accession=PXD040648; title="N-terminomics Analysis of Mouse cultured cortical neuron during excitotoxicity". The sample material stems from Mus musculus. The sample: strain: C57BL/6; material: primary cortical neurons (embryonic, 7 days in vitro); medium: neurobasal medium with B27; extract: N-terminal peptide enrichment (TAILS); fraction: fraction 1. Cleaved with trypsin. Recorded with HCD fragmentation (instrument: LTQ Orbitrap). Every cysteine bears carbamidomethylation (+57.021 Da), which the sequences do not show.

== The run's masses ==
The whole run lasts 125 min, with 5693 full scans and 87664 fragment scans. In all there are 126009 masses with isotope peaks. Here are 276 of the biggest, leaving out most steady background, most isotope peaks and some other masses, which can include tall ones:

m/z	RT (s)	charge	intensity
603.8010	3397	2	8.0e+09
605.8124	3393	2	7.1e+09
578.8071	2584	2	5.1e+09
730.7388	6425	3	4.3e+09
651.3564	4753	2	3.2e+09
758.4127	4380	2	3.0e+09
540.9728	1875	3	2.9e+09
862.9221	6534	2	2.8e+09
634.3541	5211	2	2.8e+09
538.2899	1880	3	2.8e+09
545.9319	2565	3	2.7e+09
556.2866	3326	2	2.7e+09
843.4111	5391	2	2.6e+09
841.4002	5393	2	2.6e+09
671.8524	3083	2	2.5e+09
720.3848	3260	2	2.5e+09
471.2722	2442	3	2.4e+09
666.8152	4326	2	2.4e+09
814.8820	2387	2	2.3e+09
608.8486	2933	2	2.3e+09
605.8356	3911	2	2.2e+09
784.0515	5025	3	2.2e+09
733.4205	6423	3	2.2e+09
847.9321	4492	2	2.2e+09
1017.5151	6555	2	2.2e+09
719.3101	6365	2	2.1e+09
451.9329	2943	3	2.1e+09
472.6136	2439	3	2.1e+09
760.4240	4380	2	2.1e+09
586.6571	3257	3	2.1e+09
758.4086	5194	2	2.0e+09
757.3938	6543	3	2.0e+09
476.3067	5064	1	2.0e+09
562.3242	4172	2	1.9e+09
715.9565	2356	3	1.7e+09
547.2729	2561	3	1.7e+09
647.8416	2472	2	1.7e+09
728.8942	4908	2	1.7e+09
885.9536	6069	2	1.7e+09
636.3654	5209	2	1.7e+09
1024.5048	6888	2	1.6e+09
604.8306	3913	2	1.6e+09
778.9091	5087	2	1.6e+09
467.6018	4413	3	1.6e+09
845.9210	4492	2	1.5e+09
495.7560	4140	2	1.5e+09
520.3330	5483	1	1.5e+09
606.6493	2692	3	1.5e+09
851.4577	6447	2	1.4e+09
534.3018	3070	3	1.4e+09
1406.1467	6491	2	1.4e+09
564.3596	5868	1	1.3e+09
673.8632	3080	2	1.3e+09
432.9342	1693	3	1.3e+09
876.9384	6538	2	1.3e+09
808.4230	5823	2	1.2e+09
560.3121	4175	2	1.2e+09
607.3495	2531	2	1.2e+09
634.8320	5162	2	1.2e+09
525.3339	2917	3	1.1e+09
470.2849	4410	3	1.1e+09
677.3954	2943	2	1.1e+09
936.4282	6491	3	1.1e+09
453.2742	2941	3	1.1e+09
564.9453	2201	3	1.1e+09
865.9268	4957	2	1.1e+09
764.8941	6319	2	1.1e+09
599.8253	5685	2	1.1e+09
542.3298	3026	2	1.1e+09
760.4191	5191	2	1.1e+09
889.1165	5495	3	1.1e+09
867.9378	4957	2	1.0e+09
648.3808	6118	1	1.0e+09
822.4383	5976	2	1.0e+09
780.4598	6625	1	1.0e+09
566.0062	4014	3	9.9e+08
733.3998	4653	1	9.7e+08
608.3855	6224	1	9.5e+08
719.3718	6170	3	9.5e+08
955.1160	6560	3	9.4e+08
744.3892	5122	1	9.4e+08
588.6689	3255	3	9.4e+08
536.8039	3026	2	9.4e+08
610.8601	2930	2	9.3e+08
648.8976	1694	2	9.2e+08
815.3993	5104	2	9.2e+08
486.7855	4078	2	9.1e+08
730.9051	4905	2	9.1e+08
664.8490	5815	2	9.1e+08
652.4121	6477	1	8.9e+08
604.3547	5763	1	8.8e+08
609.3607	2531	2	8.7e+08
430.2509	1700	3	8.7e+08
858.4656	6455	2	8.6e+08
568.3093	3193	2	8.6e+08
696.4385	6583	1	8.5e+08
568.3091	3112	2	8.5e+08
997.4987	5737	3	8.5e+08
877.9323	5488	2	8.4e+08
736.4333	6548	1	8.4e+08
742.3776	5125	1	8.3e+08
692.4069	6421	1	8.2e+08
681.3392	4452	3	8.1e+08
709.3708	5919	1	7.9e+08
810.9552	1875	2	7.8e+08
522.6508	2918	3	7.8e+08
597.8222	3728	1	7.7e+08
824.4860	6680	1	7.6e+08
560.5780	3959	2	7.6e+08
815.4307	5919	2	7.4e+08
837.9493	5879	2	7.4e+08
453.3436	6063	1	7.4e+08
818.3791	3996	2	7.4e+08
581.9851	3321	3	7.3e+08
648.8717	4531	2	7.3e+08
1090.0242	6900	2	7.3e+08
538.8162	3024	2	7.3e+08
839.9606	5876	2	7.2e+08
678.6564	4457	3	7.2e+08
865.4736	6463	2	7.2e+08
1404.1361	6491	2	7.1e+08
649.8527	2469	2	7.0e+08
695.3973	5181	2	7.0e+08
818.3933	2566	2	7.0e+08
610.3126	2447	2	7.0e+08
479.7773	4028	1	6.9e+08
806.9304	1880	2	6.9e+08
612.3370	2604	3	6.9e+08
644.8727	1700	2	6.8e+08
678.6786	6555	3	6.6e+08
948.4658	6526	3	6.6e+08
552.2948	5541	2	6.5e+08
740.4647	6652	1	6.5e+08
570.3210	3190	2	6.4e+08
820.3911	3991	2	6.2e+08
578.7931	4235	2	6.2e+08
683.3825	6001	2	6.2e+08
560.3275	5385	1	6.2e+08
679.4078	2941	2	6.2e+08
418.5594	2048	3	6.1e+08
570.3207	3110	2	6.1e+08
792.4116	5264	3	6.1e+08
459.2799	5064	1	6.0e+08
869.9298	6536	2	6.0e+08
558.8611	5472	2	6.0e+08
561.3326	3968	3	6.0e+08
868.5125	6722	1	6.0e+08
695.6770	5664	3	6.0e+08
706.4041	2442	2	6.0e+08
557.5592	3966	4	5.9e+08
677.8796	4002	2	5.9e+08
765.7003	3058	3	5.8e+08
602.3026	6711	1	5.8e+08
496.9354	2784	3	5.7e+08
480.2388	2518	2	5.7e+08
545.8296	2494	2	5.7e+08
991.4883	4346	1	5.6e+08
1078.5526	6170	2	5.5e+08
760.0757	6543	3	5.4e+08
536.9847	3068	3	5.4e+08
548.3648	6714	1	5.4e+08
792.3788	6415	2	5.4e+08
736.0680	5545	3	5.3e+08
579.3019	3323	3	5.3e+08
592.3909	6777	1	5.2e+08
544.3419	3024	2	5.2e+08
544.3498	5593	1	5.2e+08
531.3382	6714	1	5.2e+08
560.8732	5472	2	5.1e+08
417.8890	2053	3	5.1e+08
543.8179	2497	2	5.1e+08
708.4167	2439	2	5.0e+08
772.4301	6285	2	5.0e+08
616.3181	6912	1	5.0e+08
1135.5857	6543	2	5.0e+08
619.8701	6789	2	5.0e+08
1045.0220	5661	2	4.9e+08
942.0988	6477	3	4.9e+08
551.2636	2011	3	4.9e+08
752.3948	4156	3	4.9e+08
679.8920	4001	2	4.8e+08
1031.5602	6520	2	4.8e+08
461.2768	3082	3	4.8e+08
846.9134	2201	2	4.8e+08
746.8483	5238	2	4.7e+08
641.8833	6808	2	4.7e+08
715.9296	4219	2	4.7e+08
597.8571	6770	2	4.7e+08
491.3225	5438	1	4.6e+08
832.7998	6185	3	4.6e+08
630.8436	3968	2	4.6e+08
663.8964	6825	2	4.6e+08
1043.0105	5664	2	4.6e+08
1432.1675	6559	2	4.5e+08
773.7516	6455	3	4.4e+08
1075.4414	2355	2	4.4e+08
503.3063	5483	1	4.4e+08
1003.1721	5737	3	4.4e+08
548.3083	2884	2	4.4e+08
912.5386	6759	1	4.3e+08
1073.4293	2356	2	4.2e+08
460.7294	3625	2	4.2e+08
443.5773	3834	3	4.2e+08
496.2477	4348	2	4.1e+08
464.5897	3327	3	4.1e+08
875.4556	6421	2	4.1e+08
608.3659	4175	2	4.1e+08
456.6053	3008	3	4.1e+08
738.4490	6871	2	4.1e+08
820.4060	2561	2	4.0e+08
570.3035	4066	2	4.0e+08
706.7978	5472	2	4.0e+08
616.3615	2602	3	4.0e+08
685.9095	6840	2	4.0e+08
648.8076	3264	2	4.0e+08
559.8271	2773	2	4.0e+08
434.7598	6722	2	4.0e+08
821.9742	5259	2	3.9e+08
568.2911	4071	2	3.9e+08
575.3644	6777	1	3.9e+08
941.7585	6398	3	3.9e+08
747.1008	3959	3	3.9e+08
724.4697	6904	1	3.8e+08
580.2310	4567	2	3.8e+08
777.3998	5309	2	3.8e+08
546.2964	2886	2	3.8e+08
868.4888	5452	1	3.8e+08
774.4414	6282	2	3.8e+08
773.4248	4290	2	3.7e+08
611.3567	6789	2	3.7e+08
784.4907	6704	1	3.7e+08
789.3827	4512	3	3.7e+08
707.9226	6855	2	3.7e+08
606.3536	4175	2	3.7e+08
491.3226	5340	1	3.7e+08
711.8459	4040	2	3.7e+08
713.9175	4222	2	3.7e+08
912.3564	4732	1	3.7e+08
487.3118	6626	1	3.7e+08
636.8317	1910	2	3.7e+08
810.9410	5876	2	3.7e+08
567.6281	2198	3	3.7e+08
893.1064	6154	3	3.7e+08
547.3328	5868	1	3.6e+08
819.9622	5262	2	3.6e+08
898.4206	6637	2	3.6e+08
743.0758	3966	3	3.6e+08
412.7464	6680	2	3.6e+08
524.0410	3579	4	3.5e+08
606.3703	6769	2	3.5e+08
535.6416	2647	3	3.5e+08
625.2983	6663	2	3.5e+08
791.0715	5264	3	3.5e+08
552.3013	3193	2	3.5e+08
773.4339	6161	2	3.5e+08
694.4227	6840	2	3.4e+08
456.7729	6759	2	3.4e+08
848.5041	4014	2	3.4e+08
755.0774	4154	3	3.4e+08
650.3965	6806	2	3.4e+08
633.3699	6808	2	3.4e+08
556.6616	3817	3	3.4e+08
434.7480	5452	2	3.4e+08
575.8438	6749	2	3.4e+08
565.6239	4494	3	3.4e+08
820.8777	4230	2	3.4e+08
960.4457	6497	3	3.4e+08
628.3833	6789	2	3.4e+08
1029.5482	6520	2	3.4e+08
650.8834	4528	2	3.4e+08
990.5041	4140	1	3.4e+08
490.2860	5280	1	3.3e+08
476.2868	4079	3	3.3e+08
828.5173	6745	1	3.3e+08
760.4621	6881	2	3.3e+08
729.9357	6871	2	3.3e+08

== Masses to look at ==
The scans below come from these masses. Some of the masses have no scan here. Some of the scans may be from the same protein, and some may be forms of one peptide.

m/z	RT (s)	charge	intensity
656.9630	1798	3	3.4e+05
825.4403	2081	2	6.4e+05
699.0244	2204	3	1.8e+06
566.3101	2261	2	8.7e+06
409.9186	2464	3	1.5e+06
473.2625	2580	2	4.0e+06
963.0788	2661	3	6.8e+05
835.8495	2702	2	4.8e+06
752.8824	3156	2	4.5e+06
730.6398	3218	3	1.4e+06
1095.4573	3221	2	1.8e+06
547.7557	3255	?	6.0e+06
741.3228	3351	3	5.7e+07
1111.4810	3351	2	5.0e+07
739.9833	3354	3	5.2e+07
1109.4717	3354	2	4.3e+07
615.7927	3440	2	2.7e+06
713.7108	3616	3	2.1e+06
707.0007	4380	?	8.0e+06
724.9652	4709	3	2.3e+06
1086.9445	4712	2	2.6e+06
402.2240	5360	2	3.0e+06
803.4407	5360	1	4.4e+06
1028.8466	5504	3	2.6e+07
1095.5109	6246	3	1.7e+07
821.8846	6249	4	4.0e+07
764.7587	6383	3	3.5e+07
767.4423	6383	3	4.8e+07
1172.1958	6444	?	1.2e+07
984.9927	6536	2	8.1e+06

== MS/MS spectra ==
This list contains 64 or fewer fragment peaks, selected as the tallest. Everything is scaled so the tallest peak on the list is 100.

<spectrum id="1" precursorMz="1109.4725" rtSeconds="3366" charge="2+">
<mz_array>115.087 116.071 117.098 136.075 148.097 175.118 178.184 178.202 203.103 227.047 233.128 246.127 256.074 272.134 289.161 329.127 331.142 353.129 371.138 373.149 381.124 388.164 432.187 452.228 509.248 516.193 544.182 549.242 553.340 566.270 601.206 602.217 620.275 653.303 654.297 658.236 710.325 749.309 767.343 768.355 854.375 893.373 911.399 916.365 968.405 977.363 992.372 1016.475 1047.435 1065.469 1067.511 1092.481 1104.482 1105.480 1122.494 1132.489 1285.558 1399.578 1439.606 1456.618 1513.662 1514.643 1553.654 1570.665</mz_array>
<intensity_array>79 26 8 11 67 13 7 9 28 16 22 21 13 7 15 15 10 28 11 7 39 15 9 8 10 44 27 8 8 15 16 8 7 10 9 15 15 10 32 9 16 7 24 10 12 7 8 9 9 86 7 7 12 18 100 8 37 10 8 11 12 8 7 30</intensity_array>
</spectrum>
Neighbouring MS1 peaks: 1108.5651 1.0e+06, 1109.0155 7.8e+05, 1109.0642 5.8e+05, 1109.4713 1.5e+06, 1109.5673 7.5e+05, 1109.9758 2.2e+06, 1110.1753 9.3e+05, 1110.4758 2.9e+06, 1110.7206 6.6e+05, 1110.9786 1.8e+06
Top hit: (me2)-NMGGPYGGGNYGPGGSGGSGGYGGR (90%)
Fragment matches: a1 (115.087), Y immonium (136.075), y1 (175.118), a2 (246.127), y3-NH3 (272.134), y3 (289.161), b3 (331.142), b4-NH3 (371.138), b4 (388.164), int. NYGP (432.187), y4 (452.228), y5 (509.248), y6-NH3 (549.242), y6 (566.270), y7 (653.303), y8 (710.325), y9 (767.343), y10 (854.375), y11-H2O (893.373), y11 (911.399), b10-NH3 (916.365), y12 (968.405), y13 (1065.469), y14-H2O (1104.482), y14-NH3 (1105.480), y14 (1122.494), y15 (1285.558), y16 (1399.578), y17-NH3 (1439.606), y17 (1456.618), y18 (1513.662), y19-NH3 (1553.654), y19 (1570.665)

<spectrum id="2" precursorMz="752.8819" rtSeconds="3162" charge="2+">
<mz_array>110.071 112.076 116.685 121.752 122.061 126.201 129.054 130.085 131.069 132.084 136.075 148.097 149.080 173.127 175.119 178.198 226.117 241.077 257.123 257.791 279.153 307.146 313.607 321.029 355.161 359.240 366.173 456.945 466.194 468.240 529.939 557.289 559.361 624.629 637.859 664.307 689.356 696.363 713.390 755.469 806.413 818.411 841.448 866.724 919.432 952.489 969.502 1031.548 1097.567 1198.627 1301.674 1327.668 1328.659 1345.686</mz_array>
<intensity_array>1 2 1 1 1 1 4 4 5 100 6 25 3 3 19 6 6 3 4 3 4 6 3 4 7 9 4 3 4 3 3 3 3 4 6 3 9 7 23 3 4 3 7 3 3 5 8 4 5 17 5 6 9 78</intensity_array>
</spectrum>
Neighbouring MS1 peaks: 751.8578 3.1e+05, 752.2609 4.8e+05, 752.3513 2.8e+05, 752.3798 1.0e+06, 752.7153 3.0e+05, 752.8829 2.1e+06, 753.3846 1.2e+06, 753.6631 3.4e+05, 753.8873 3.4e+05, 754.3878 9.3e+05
Top hit: (me2)-MFTQQQPQELAR (90%)
Fragment matches: a1 (132.084), y1 (175.119), int. QP (226.117), int. QQ (257.123), a2 (279.153), b2 (307.146), int. PQE (355.161), y3 (359.240), int. PQEL (468.240), b5 (664.307), y6-NH3 (696.363), y6 (713.390), y7 (841.448), y8-NH3 (952.489), y8 (969.502), y9 (1097.567), y10 (1198.627), y11-H2O (1327.668), y11-NH3 (1328.659), y11 (1345.686)

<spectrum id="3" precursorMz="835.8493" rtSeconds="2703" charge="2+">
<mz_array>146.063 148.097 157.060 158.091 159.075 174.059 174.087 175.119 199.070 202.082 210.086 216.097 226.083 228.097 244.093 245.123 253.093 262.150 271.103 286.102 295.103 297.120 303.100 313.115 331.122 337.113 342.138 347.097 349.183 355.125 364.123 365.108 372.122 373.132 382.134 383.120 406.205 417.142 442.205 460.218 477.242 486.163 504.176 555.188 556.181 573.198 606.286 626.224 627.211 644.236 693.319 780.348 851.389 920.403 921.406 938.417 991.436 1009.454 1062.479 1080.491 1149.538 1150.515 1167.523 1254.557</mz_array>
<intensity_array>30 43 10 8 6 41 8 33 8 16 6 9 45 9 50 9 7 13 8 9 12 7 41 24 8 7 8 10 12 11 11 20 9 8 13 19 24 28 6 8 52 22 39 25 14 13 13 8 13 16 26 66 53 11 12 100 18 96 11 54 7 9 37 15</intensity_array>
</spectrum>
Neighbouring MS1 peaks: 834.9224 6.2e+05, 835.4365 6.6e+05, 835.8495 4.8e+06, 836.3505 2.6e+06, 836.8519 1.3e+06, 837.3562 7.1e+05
Top hit: (ac)-MENSSAASASSEAGSSR (99%)
Fragment matches: a1 (146.063), y1-NH3 (158.091), int. SA (159.075), b1 (174.059), int. NS-CO (174.087), y1 (175.119), int. NS (202.082), int. AGS (216.097), int. EN-H2O (226.083), int. EN (244.093), y2-NH3 (245.123), y2 (262.150), b2 (303.100), int. ENS-H2O (313.115), int. ENS (331.122), y3 (349.183), y4 (406.205), b3 (417.142), y5-NH3 (460.218), y5 (477.242), b4-H2O (486.163), b4 (504.176), b5-H2O (573.198), y6 (606.286), b6-H2O (644.236), y7 (693.319), y8 (780.348), y9 (851.389), y10-H2O (920.403), y10-H2O isotope (921.406), y10 (938.417), y11-H2O (991.436), y11 (1009.454), y12-H2O (1062.479), y12 (1080.491), y13 (1167.523), y14 (1254.557)

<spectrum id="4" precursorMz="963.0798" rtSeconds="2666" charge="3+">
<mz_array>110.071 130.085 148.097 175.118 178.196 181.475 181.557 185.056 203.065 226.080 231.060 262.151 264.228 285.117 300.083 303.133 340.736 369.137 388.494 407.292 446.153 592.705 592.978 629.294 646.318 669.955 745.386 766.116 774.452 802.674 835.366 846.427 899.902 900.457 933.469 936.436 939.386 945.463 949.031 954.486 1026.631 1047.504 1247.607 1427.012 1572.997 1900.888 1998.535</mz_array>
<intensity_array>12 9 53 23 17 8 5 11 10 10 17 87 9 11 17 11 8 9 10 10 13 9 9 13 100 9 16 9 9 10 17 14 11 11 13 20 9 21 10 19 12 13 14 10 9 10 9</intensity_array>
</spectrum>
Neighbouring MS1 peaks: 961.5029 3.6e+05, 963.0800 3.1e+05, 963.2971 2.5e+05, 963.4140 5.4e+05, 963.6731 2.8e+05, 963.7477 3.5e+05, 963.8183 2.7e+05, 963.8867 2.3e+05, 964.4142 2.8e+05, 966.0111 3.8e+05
Top hit: DDSGAEDNVDTHQQQAENSTVPTADSR (90%)
Fragment matches: H immonium (110.071), y1 (175.118), a2 (203.065), b2 (231.060), y2 (262.151), int. NST-H2O (285.117), b3-H2O (300.083), int. NST (303.133), b5 (446.153), y6-NH3 (629.294), y6 (646.318), y7 (745.386), y8 (846.427), y9 (933.469), y10 (1047.504), y12 (1247.607)

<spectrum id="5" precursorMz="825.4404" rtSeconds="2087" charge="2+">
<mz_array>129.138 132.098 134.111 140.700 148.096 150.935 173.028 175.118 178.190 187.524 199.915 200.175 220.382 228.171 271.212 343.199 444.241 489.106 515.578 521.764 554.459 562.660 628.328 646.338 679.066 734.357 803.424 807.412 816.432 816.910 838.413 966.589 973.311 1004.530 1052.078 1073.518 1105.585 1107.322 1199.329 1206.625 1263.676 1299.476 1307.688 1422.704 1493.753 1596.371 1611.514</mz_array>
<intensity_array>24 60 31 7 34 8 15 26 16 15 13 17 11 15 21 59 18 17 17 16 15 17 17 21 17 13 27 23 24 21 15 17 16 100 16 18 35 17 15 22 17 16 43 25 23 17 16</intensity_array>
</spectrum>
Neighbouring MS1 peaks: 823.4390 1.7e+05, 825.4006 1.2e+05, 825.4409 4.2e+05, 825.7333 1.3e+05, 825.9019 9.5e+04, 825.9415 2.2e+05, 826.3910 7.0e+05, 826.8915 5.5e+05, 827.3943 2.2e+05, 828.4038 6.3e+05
Top hit: (me2)-KADTTTPTTSAITASR (35%) / K(me2)ADTTTPTTSAITASR (5%)
The doubt is over which residue is modified.
Fragment matches under the best match: a1 (129.138), y1 (175.118), a2 (200.175), b2 (228.171), b3 (343.199), b4 (444.241), b6-H2O (628.328), b6 (646.338), prec-H2O^2 (816.432), prec-NH3^2 (816.910), y10 (1004.530), y11 (1105.585), y12 (1206.625), y13 (1307.688), y14 (1422.704), y15 (1493.753)

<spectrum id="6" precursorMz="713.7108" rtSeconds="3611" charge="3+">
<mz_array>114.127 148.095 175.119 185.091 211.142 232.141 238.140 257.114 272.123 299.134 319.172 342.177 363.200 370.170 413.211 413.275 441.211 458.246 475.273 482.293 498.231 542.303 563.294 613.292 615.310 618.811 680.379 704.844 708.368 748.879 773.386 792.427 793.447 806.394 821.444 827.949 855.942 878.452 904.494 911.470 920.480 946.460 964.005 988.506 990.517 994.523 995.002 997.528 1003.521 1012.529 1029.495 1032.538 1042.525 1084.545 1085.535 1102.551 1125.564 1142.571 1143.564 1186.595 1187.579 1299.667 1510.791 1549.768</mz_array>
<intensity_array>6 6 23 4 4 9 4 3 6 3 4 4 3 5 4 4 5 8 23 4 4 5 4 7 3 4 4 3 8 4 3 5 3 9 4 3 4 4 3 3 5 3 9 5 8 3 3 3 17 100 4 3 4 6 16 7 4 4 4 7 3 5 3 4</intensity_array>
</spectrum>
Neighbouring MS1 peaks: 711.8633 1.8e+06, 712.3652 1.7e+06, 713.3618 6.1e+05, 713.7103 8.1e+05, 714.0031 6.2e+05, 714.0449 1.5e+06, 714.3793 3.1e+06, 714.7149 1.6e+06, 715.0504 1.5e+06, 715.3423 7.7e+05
Top hit: (me2)-SPSGGAAGPLLTPSQSLDGSRR (40%)
Fragment matches: y1 (175.119), int. PS (185.091), int. PL (211.142), y4^2 (238.140), int. PSGG (299.134), int. PSGGA (370.170), int. PSGGAA (441.211), y4-NH3 (458.246), y4 (475.273), b8 (613.292), y7-NH3 (773.386), y15^2 (792.427), y16^2 (827.949), y19-H2O^2 (911.470), y19^2 (920.480), y20^2 (964.005), y21-H2O^2 (1003.521), y21^2 (1012.529), y10-H2O (1084.545), y10-NH3 (1085.535), y10 (1102.551), y12-NH3 (1299.667)

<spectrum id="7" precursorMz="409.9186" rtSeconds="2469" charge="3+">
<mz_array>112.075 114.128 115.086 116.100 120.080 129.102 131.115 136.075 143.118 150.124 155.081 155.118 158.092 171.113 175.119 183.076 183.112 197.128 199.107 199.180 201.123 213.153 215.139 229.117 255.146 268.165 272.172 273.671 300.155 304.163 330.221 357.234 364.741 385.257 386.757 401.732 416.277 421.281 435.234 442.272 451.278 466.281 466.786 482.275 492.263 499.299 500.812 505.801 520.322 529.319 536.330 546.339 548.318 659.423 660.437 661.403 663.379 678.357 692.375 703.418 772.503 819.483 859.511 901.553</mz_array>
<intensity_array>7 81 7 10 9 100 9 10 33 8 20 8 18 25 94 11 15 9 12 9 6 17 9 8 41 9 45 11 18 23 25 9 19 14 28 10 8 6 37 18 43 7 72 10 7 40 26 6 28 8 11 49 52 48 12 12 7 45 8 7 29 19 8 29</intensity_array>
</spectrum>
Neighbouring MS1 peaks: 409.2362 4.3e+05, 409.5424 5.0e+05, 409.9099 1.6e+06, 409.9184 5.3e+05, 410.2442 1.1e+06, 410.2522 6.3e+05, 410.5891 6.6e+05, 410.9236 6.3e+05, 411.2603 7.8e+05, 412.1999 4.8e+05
Top hit: (me2)-QAVELLGK(me2)ASR (90%)
Fragment matches: a1 (129.102), y1-NH3 (158.092), y1 (175.119), y5^2 (273.671), int. AVE (300.155), y7^2 (386.757), y8-H2O^2 (442.272), y8^2 (451.278), y9^2 (500.812), y10^2 (536.330), y5 (546.339), y6 (659.423), y7 (772.503), y8 (901.553)

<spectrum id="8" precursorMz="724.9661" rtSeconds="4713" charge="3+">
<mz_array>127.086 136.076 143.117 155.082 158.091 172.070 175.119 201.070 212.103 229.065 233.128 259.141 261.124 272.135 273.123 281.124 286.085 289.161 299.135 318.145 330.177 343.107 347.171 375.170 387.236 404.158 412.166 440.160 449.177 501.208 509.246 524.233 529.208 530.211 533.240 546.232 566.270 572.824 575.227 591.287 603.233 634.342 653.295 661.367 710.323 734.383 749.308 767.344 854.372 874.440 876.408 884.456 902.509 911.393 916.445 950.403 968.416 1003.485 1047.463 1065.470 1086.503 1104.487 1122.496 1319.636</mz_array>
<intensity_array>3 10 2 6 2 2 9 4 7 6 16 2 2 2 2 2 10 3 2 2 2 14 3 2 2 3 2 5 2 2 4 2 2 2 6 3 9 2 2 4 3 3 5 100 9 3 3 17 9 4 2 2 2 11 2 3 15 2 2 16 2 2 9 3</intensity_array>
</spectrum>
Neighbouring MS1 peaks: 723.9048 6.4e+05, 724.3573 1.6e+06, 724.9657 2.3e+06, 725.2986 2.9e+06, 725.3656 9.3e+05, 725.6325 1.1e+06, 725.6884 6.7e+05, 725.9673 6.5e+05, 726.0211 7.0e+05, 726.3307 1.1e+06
Compared with scan 1, the neutral mass is about 45.05 Da lighter. The peaks in common include that scan's y7, y8, y9, y10, y11, y12, y13 and y14. Shifted by that mass: scan 1's b3 to 286.085, b4 to 343.107.
Top hit: N(-nh3)MGGPYGGGNYGPGGSGGSGGYGGR (70%)
Fragment matches: int. GP-CO (127.086), Y immonium (136.076), int. GP (155.082), y1-NH3 (158.091), int. GN (172.070), y1 (175.119), a2 (201.070), int. GGP (212.103), b2 (229.065), int. PY-CO (233.128), int. PY (261.124), y3-NH3 (272.135), b3 (286.085), y3 (289.161), int. PGGS (299.135), y7-H2O^2 (318.145), b4 (343.107), y9-H2O^2 (375.170), a5 (412.166), b5 (440.160), y5 (509.246), y13-H2O^2 (524.233), y13^2 (533.240), int. PYGGGN (546.232), y6 (566.270), y7 (653.295), y8 (710.323), y9 (767.344), y10 (854.372), y11 (911.393), y12-H2O (950.403), y12 (968.416), y13-H2O (1047.463), y13 (1065.470), y14-H2O (1104.487), y14 (1122.496)

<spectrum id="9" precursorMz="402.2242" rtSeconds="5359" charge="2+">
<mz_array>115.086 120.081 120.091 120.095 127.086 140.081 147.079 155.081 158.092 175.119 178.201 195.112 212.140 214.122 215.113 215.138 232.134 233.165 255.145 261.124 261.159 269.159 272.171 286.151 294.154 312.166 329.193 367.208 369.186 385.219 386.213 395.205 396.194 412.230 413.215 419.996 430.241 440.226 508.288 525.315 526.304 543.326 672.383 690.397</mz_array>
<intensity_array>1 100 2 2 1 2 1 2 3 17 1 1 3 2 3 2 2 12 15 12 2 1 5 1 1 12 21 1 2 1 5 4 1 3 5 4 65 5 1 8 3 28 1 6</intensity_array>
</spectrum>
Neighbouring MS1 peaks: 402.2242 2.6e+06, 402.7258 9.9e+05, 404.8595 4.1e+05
Top hit: (ac)-AFLTGPR (99%)
Fragment matches: F immonium (120.081), int. GP-CO (127.086), int. GP (155.081), y1-NH3 (158.092), y1 (175.119), int. LT (215.138), int. FL-CO (233.165), y2-NH3 (255.145), b2 (261.124), int. FL (261.159), y2 (272.171), y3-NH3 (312.166), y3 (329.193), y4-H2O (412.230), y4-NH3 (413.215), y4 (430.241), y5-H2O (525.315), y5-NH3 (526.304), y5 (543.326), y6-H2O (672.383), y6 (690.397)

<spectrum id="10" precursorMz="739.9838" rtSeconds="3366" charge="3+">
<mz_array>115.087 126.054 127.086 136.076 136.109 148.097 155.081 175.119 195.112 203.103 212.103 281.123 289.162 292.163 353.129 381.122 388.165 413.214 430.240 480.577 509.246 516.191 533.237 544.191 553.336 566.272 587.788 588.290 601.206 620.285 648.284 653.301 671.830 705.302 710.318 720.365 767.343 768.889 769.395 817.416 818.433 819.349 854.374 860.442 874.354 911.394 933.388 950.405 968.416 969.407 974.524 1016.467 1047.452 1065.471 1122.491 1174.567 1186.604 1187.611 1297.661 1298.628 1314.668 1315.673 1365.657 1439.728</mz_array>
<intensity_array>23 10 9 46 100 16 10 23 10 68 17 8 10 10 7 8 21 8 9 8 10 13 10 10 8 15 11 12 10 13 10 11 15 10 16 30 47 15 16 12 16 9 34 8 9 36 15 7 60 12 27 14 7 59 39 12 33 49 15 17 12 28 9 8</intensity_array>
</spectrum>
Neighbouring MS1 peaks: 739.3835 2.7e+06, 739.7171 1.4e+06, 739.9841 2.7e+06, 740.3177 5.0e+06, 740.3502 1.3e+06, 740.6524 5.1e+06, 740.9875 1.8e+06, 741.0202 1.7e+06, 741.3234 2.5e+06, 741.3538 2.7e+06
Same neutral mass as scan 1, at another charge and at about the same time. The peaks in common include that scan's y7, y8, y9, y10, y11, y12, y13 and y14.
Top hit: (me2)-NMGGPYGGGNYGPGGSGGSGGYGGR (90%)
Fragment matches: a1 (115.087), int. GP-CO (127.086), Y immonium (136.076), int. GP (155.081), y1 (175.119), int. GGP (212.103), y3 (289.162), b4 (388.165), y5 (509.246), y13^2 (533.237), y6 (566.272), a6 (620.285), b6 (648.284), y7 (653.301), b7 (705.302), y8 (710.318), y9 (767.343), b9 (819.349), y10 (854.374), y11 (911.394), b10 (933.388), y12-H2O (950.405), y12 (968.416), y13-H2O (1047.452), y13 (1065.471), y14 (1122.491)

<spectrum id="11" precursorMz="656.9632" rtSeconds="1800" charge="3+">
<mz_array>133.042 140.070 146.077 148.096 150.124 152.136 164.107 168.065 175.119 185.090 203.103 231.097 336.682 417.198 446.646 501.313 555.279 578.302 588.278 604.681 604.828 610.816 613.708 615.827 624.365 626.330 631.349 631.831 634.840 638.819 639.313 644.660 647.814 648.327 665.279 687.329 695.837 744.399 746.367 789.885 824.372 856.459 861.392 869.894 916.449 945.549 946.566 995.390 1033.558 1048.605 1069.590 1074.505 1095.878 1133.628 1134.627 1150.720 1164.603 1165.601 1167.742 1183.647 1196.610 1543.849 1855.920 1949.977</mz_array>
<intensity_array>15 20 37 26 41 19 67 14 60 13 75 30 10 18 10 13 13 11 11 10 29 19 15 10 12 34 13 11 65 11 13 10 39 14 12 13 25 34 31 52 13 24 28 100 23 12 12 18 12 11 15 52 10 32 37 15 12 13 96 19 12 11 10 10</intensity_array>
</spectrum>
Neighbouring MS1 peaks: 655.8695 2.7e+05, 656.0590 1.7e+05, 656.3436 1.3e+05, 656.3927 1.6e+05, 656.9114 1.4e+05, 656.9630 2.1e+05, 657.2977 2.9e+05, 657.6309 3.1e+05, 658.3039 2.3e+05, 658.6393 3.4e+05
Top hit: TECSTCK(me2)GTGDNENLVR (90%)
Fragment matches: C(cam) immonium (133.042), y1 (175.119), a2 (203.103), b2 (231.097), y4 (501.313), y11^2 (615.827), y12-NH3^2 (687.329), y12^2 (695.837), y6 (744.399), y13^2 (746.367), y14^2 (789.885), y15-NH3^2 (861.392), y15^2 (869.894), y8 (916.449), y10 (1074.505)

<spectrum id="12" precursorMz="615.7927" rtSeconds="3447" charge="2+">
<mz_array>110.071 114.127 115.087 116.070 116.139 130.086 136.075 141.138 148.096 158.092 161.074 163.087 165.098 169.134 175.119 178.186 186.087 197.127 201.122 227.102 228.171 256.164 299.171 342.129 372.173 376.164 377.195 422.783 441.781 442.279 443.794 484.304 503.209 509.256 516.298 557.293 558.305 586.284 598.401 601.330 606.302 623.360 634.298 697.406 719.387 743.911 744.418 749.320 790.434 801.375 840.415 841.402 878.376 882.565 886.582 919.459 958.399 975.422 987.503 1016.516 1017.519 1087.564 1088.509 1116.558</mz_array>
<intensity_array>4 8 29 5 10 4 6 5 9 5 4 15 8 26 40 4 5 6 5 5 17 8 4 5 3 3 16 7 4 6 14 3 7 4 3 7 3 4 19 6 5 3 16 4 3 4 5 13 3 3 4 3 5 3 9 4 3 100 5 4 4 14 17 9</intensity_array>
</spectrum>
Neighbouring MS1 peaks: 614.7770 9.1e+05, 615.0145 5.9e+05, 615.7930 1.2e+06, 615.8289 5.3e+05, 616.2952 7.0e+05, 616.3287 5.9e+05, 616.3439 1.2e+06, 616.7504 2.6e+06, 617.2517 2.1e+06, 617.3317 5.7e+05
Top hit: (me2)-NIPEDAADMAR (90%)
Fragment matches: a1 (115.087), y1-NH3 (158.092), y1 (175.119), int. PE (227.102), a2 (228.171), b2 (256.164), int. PED (342.129), y3 (377.195), y6 (634.298), y7 (749.320), y8 (878.376), y9-NH3 (958.399), y9 (975.422), y10 (1088.509)

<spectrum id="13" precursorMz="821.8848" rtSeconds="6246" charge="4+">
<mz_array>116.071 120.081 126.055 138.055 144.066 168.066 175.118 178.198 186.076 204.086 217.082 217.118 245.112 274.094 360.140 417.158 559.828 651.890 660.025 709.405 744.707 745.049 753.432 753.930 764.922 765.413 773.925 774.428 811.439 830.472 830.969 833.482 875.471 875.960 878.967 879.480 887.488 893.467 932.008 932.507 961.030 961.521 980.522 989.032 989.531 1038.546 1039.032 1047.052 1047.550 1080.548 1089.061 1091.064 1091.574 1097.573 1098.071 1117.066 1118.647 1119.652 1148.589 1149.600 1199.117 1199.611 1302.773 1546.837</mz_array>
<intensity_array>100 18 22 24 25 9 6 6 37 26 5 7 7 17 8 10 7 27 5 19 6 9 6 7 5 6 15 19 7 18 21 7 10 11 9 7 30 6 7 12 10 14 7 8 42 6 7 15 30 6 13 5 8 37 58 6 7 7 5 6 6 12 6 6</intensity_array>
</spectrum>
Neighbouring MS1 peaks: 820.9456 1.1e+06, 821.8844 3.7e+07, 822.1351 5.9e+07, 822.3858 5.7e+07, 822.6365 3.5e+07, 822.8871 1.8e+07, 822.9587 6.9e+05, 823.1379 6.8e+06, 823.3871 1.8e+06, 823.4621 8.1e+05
Top hit: LFALNNTTGLITVQR carrying about 1623 Da of N-glycan of unsettled composition, taking the precursor as the M+1 isotope peak (90%)
Fragment matches: F immonium (120.081), HexNAc fragment (138.055), HexNAc fragment (144.066), HexNAc-2H2O (168.066), y1 (175.118), HexNAc-H2O (186.076), HexNAc (204.086), y14-H2O^2 (765.413), b7 (774.428), Y0^2 (830.969), b8 (875.471), Y1^2 (932.507)

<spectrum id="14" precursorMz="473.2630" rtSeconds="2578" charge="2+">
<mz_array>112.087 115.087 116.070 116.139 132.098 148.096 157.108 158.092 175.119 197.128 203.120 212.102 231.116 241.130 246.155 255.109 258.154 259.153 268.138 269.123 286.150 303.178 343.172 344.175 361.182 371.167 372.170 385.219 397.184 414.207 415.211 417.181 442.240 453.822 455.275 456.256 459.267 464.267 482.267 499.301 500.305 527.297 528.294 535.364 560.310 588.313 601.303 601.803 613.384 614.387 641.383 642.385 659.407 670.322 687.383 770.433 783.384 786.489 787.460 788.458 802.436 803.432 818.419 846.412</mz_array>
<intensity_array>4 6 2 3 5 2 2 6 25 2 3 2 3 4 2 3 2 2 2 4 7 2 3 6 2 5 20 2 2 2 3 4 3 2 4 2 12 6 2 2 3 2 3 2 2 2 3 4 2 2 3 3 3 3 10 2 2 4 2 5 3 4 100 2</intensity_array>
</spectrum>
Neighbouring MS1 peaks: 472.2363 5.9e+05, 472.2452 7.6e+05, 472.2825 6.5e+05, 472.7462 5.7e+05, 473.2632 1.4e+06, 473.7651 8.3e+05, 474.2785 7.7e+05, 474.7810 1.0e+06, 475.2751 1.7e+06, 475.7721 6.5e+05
Top hit: (me2)-VMVEGVGAR (90%)
Fragment matches: R-NH3 immonium (112.087), y1-H2O (157.108), y1-NH3 (158.092), y1 (175.119), int. MV-CO (203.120), int. MV (231.116), y2 (246.155), y3-NH3 (286.150), y3 (303.178), y4-NH3 (385.219), int. MVEG (417.181), y5-NH3 (442.240), y5 (459.267), y6 (588.313), y7 (687.383), y8 (818.419)

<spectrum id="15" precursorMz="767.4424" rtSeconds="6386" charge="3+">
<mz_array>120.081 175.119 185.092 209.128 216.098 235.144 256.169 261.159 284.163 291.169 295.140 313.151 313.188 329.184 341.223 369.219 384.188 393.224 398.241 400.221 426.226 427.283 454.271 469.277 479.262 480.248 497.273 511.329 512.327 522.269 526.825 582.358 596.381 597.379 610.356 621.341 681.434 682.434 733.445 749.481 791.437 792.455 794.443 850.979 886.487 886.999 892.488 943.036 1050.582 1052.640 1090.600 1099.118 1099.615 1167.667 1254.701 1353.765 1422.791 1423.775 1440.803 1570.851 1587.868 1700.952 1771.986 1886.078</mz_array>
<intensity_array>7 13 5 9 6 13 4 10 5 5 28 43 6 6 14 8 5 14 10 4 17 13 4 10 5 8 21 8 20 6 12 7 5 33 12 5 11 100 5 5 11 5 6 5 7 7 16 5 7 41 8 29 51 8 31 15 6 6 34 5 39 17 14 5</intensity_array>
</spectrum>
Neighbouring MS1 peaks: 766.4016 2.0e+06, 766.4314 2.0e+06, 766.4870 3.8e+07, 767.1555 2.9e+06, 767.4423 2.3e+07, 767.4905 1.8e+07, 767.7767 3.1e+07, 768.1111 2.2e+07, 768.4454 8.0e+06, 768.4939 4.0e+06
Top hit: (me2+4)-APSQLALFSVSDK(me2+4)TGLVEFAR (90%)
Fragment matches: F immonium (120.081), y1 (175.119), int. PS (185.092), int. SQ (216.098), int. LF (261.159), int. PSQ-H2O (295.140), int. PSQ (313.151), int. QLA (313.188), int. SQL (329.184), y3 (393.224), int. SQLA (400.221), int. PSQLA (497.273), y4 (522.269), y9^2 (526.825), b6-H2O (582.358), int. PSQLAL (610.356), y5 (621.341), y7 (791.437), y14^2 (794.443), y15^2 (850.979), y8 (892.488), y17^2 (943.036), y19^2 (1050.582), y9 (1052.640), y20-NH3^2 (1090.600), y20^2 (1099.118), y20^2 isotope (1099.615), y10 (1167.667), y11 (1254.701), y12 (1353.765), y13-H2O (1422.791), y13-NH3 (1423.775), y13 (1440.803), y14-NH3 (1570.851), y14 (1587.868), y15 (1700.952), y16 (1771.986)

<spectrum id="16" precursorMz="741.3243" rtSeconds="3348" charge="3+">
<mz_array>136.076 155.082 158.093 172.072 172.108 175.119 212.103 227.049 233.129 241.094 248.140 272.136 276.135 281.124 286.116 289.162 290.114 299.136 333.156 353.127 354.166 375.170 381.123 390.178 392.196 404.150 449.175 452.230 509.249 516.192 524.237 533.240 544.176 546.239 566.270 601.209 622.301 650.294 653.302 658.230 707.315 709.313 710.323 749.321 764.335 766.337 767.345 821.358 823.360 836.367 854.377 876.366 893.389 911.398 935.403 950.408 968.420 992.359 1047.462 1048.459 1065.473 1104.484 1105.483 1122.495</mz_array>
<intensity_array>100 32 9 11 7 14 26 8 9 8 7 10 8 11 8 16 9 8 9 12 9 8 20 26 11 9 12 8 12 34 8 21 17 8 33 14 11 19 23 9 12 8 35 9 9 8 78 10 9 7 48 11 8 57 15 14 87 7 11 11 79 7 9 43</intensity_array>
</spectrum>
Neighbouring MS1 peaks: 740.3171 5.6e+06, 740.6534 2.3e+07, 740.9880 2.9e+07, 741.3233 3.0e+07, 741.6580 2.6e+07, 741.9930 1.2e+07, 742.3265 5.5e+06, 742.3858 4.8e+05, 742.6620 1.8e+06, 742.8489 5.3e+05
Against scan 1, this peptide measures about 4.02 Da heavier. The peaks in common include that scan's y7, y8, y9, y10, y11, y12, y13 and y14.
Top hit: (me2+4)-NMGGPYGGGNYGPGGSGGSGGYGGR (90%)
Fragment matches: Y immonium (136.076), int. GP (155.082), y1-NH3 (158.093), int. GN (172.072), y1 (175.119), int. GGP (212.103), y3-NH3 (272.136), int. GGGN (286.116), y3 (289.162), int. PGGS (299.136), int. GGPY (375.170), y4 (452.230), y5 (509.249), y13-H2O^2 (524.237), y13^2 (533.240), y6 (566.270), y7 (653.302), y8 (710.323), b8-NH3 (749.321), y9 (767.345), y10-H2O (836.367), y10 (854.377), y11-H2O (893.389), y11 (911.398), y22-H2O^2 (935.403), y12-H2O (950.408), y12 (968.420), y13-H2O (1047.462), y13-H2O isotope (1048.459), y13 (1065.473), y14-H2O (1104.484), y14-H2O isotope (1105.483), y14 (1122.495)

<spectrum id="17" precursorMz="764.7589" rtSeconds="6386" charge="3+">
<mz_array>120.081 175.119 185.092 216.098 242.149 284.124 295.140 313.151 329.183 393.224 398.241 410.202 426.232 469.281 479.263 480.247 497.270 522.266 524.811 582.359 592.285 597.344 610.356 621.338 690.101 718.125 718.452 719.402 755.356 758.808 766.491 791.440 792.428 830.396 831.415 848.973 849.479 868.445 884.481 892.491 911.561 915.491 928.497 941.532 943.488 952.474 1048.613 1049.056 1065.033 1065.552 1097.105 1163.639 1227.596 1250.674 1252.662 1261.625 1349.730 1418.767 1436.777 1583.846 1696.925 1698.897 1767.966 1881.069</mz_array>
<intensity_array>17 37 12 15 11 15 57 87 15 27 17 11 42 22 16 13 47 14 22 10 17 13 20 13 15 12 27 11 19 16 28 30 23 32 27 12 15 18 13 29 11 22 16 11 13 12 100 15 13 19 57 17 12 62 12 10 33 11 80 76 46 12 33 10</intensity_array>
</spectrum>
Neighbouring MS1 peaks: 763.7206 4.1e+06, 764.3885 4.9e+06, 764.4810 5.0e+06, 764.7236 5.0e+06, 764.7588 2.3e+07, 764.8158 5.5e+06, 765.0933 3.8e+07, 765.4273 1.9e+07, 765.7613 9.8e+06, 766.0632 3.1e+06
Relative to scan 15, the neutral mass is about 8.05 Da lighter. Recurring here: that scan's y1, y3, y4, y5, y7 and y8.
Top hit: (me2)-APSQLALFSVSDK(me2)TGLVEFAR (90%)
Fragment matches: F immonium (120.081), y1 (175.119), int. PS (185.092), int. SQ (216.098), int. QL (242.149), int. PSQ-H2O (295.140), int. PSQ (313.151), int. SQL (329.183), y3 (393.224), int. PSQL (426.232), int. PSQLA (497.270), y4 (522.266), y9^2 (524.811), int. PSQLAL (610.356), y5 (621.338), y7 (791.440), y14^2 (792.428), y15^2 (848.973), y15^2 isotope (849.479), y16^2 (884.481), y8 (892.491), b18-H2O^2 (941.532), y9 (1048.613), y20^2 (1097.105), y10 (1163.639), y11 (1250.674), y12 (1349.730), y13-H2O (1418.767), y13 (1436.777), y14 (1583.846), y15 (1696.925), y16 (1767.966), y17 (1881.069)

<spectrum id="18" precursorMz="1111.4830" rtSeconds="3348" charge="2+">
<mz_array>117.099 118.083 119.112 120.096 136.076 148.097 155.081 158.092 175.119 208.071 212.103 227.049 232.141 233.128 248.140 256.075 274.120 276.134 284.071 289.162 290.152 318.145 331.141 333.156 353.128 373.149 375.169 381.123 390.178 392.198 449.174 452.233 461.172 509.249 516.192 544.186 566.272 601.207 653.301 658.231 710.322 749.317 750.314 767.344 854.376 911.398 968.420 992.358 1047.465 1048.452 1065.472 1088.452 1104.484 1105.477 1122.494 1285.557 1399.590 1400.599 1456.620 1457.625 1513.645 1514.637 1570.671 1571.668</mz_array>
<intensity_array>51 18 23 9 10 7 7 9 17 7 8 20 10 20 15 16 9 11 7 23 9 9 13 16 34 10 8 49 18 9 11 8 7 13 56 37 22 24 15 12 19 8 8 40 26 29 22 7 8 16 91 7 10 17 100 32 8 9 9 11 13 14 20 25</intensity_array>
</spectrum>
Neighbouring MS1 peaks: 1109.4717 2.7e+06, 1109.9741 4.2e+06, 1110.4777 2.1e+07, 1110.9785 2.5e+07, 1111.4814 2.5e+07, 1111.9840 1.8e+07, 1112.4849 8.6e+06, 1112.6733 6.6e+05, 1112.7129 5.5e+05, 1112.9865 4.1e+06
The same neutral mass as scan 16, in a different charge state and at about the same time. Recurring here: scan 16's y7, y8, y9, y10, y11, y12, y13 and y14.
Top hit: (me2+4)-NMGGPYGGGNYGPGGSGGSGGYGGR (90%)
Fragment matches: a1 (119.112), Y immonium (136.076), int. GP (155.081), y1-NH3 (158.092), y1 (175.119), int. GGP (212.103), y2 (232.141), y3 (289.162), b3-NH3 (318.145), int. GGPY (375.169), y5 (509.249), y6 (566.272), y7 (653.301), y8 (710.322), b8-NH3 (749.317), y9-NH3 (750.314), y9 (767.344), y10 (854.376), y11 (911.398), y12 (968.420), y13-H2O (1047.465), y13-NH3 (1048.452), y13 (1065.472), y14-H2O (1104.484), y14-NH3 (1105.477), y14 (1122.494), y15 (1285.557), y16 (1399.590), y16 isotope (1400.599), y17 (1456.620), y17 isotope (1457.625), y18 (1513.645), y18 isotope (1514.637), y19 (1570.671), y19 isotope (1571.668)

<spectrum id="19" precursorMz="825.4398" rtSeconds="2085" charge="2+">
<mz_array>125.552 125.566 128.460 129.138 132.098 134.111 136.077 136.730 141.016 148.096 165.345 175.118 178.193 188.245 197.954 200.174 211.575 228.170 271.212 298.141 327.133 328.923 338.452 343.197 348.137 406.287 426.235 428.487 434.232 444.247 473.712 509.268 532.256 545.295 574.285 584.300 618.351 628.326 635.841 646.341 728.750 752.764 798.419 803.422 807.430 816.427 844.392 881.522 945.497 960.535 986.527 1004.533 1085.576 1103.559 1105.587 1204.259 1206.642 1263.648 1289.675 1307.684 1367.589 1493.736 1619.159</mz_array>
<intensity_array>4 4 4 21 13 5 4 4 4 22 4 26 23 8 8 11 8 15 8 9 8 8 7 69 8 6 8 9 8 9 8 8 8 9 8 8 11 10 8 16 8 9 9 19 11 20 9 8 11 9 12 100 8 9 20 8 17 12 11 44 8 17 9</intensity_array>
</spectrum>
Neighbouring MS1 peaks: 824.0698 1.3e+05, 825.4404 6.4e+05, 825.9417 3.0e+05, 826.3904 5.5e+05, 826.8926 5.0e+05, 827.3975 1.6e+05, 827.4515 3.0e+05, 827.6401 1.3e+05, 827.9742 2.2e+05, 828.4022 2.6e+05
Top hit: (me2)-KADTTTPTTSAITASR (55%) / K(me2)ADTTTPTTSAITASR (35%)
The doubt is over which residue is modified.
Fragment matches under the best match: a1 (129.138), y1 (175.118), a2 (200.174), b2 (228.170), b3 (343.197), b4-H2O (426.235), y4 (434.232), b4 (444.247), b5 (545.295), y6 (618.351), b6-H2O (628.326), b6 (646.341), prec-H2O^2 (816.427), b9 (945.497), y10-H2O (986.527), y10 (1004.533), b11 (1103.559), y11 (1105.587), y12 (1206.642), y13-H2O (1289.675), y13 (1307.684), y15 (1493.736)

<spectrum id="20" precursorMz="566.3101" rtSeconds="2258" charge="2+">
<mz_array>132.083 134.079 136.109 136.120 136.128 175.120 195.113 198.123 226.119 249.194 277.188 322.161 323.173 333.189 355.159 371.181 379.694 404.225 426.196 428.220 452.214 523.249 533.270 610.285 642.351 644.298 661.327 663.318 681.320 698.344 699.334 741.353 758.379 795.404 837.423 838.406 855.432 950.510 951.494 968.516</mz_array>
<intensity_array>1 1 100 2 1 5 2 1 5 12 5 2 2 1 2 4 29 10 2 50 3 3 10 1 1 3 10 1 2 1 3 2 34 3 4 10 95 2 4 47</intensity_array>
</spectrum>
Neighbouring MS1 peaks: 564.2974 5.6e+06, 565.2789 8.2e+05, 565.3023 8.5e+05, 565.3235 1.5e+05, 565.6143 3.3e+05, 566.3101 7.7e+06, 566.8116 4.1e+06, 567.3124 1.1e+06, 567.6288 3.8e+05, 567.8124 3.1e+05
Top hit: (me2+4)-MIPPQEASAR (90%)
Fragment matches: a1 (136.109), y1 (175.120), int. PP (195.113), int. PQ-CO (198.123), int. PQ (226.119), a2 (249.194), b2 (277.188), y6-H2O^2 (322.161), int. PPQ (323.173), y3 (333.189), int. PQE (355.159), y7-NH3^2 (371.181), y7^2 (379.694), y4 (404.225), int. PQEA (426.196), y8^2 (428.220), int. PPQE (452.214), int. PPQEA (523.249), y5 (533.270), int. PPQEAS (610.285), y6-NH3 (644.298), y6 (661.327), y7-NH3 (741.353), y7 (758.379), y8-H2O (837.423), y8-NH3 (838.406), y8 (855.432), y9-H2O (950.510), y9-NH3 (951.494), y9 (968.516)

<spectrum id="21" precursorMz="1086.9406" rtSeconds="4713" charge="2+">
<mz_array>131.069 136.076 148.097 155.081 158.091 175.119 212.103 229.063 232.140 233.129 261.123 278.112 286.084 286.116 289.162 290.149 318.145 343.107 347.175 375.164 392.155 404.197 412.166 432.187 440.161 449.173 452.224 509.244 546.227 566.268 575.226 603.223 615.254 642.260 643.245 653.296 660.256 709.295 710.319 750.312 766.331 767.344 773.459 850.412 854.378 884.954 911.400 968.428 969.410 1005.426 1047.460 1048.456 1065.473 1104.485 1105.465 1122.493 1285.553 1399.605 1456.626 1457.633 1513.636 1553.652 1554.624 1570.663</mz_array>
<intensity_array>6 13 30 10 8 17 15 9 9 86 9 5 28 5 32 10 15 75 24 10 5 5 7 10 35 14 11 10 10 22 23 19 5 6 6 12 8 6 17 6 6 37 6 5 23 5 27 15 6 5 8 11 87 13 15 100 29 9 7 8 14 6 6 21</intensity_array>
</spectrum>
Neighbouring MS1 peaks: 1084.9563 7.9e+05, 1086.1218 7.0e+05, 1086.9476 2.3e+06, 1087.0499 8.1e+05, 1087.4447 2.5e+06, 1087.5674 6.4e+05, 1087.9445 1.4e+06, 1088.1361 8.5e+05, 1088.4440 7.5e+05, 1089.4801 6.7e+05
Compared with scan 10, the neutral mass is about 45.06 Da lighter. Recurring here: scan 10's y7, y8, y9, y10, y11, y12, y13 and y14. Moved by the same mass: scan 10's b4 to 343.107, b6 to 603.223.
Top hit: N(-nh3)MGGPYGGGNYGPGGSGGSGGYGGR (75%)
Fragment matches: Y immonium (136.076), int. GP (155.081), y1-NH3 (158.091), y1 (175.119), int. GGP (212.103), b2 (229.063), y2 (232.140), int. PY-CO (233.129), int. PY (261.123), int. NY (278.112), b3 (286.084), int. GGGN (286.116), y3 (289.162), int. GPY (318.145), b4 (343.107), int. GGPY (375.164), int. GGNY (392.155), a5 (412.166), int. NYGP (432.187), b5 (440.161), y4 (452.224), y5 (509.244), int. PYGGGN (546.227), y6 (566.268), a6 (575.226), b6 (603.223), y7 (653.296), b7 (660.256), y8 (710.319), y9-NH3 (750.312), y9 (767.344), y10 (854.378), y11 (911.400), y12 (968.428), y13-H2O (1047.460), y13-NH3 (1048.456), y13 (1065.473), y14-H2O (1104.485), y14-NH3 (1105.465), y14 (1122.493), y15 (1285.553), y16 (1399.605), y17 (1456.626), y17 isotope (1457.633), y18 (1513.636), y19-NH3 (1553.652), y19 (1570.663)

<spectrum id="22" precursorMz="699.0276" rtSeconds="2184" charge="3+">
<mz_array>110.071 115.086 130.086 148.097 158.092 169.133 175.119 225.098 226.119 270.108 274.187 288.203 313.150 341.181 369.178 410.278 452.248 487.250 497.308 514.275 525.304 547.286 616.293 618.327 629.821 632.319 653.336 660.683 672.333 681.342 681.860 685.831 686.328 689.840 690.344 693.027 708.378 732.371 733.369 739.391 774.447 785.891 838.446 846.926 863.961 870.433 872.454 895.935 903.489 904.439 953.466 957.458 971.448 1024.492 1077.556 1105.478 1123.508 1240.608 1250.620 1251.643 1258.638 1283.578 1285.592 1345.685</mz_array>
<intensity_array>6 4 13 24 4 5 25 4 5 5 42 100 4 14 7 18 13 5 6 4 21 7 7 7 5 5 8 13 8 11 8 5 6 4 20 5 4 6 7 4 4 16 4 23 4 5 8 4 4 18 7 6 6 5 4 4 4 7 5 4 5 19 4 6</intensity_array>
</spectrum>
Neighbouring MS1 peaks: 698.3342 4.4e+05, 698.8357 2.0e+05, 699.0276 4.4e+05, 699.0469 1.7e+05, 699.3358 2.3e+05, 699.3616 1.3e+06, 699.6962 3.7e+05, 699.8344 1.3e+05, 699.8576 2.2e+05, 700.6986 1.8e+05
Top hit: DGPVK(me2)PQSPEEEK(me2)AGSDLR (90%)
Fragment matches: y1-NH3 (158.092), y1 (175.119), int. PQ (226.119), b3 (270.108), y2 (288.203), int. PQS (313.150), a4 (341.181), b4 (369.178), int. GPVK(me2) (410.278), y8^2 (452.248), a5 (497.308), b5 (525.304), y5 (547.286), y6 (618.327), y11^2 (629.821), y18^3 (660.683), prec-H2O^3 (693.027), b13^2 (739.391), y7 (774.447), y14^2 (785.891), b16^2 (846.926), y15^2 (863.961), b17-NH3^2 (895.935), y8 (903.489), b17^2 (904.439), y11-H2O (1240.608), y11 (1258.638)

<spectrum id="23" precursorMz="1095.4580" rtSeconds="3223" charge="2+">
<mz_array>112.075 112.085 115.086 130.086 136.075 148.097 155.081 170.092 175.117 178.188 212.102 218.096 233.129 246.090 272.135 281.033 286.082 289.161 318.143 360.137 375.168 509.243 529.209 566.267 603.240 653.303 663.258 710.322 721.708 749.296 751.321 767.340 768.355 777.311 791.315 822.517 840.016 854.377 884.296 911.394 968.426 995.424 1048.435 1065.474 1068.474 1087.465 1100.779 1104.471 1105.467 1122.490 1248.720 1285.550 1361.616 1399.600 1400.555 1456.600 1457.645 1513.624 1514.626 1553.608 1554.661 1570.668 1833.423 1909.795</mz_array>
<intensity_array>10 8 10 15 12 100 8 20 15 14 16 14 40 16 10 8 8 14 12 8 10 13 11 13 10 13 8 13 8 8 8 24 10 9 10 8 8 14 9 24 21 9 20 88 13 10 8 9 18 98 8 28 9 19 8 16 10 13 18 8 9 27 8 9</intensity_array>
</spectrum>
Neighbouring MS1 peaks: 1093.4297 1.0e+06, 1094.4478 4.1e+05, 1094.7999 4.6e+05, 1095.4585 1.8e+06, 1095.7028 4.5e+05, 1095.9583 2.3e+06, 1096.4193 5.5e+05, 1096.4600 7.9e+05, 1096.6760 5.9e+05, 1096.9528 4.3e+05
Compared with scan 10, the neutral mass is about 28.03 Da lighter. Recurring here: scan 10's y7, y8, y9, y10, y11, y12, y13 and y14. Moved by the same mass: scan 10's b4 to 360.137, b9 to 791.315.
Top hit: NMGGPYGGGNYGPGGSGGSGGYGGR (99%)
Fragment matches: R-NH3 immonium (112.085), Y immonium (136.075), int. GP (155.081), y1 (175.117), int. GGP (212.102), a2 (218.096), b2 (246.090), y3-NH3 (272.135), b3-NH3 (286.082), y3 (289.161), int. GPY (318.143), b4 (360.137), int. GGPY (375.168), y5 (509.243), y6 (566.267), y7 (653.303), y8 (710.322), y9 (767.340), y19-NH3^2 (777.311), b9 (791.315), y10 (854.377), y11 (911.394), y12 (968.426), y13-NH3 (1048.435), y13 (1065.474), y14-H2O (1104.471), y14-NH3 (1105.467), y14 (1122.490), y15 (1285.550), y16 (1399.600), y17 (1456.600), y18 (1513.624), y18 isotope (1514.626), y19-NH3 (1553.608), y19 (1570.668)

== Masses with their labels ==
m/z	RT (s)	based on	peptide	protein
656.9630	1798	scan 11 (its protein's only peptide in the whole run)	TECSTCK(me2)GTGDNENLVR	Phf14 (rests on one peptide)
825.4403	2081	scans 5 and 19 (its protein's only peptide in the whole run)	(me2)-KADTTTPTTSAITASR (site uncertain)	Brd3 (rests on one peptide)
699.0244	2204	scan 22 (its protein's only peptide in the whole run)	DGPVK(me2)PQSPEEEK(me2)AGSDLR	Slc39a7 (rests on one peptide)
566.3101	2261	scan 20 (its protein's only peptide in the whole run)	(me2+4)-MIPPQEASAR	Exoc7 (rests on one peptide)
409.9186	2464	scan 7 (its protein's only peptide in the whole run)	(me2)-QAVELLGK(me2)ASR	Napg (rests on one peptide)
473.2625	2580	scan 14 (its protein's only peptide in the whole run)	(me2)-VMVEGVGAR	Mib1 (rests on one peptide)
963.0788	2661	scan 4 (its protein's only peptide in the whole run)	DDSGAEDNVDTHQQQAENSTVPTADSR	Rspry1 (rests on one peptide)
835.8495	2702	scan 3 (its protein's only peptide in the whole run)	(ac)-MENSSAASASSEAGSSR	Ctif (rests on one peptide)
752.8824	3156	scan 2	(me2)-MFTQQQPQELAR	Kctd12
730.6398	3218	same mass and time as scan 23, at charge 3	NMGGPYGGGNYGPGGSGGSGGYGGR	Hnrnpa2b1
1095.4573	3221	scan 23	NMGGPYGGGNYGPGGSGGSGGYGGR	Hnrnpa2b1
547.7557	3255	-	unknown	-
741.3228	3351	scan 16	(me2+4)-NMGGPYGGGNYGPGGSGGSGGYGGR	Hnrnpa2b1
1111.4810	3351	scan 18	(me2+4)-NMGGPYGGGNYGPGGSGGSGGYGGR	Hnrnpa2b1
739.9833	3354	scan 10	(me2)-NMGGPYGGGNYGPGGSGGSGGYGGR	Hnrnpa2b1
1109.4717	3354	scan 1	(me2)-NMGGPYGGGNYGPGGSGGSGGYGGR	Hnrnpa2b1
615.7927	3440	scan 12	(me2)-NIPEDAADMAR	Atic
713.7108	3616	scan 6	(me2)-SPSGGAAGPLLTPSQSLDGSRR (only a guess)	Kctd12, if the peptide is right
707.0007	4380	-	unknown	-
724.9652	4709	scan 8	N(-nh3)MGGPYGGGNYGPGGSGGSGGYGGR (uncertain)	Hnrnpa2b1, if the peptide is right
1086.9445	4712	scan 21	N(-nh3)MGGPYGGGNYGPGGSGGSGGYGGR (uncertain)	Hnrnpa2b1, if the peptide is right
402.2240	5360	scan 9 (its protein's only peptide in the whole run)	(ac)-AFLTGPR	Paqr4 (rests on one peptide)
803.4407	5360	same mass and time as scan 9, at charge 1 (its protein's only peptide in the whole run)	(ac)-AFLTGPR	Paqr4 (rests on one peptide)
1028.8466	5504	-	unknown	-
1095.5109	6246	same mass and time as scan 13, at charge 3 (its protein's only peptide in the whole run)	LFALNNTTGLITVQR carrying about 1623 Da of N-glycan of unsettled composition, taking the precursor as the M+1 isotope peak	Pcdh9 (rests on one peptide)
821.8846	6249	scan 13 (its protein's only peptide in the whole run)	LFALNNTTGLITVQR carrying about 1623 Da of N-glycan of unsettled composition, taking the precursor as the M+1 isotope peak	Pcdh9 (rests on one peptide)
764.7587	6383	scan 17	(me2)-APSQLALFSVSDK(me2)TGLVEFAR	Atic
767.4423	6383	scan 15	(me2+4)-APSQLALFSVSDK(me2+4)TGLVEFAR	Atic
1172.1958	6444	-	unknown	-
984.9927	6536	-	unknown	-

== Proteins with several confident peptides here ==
- Scans 12, 15 and 17: 2 peptides of Bifunctional purine biosynthesis protein ATIC (Atic, Q9CWJ9). These scans cover residues 2-22 and 80-90 of its 592 residues.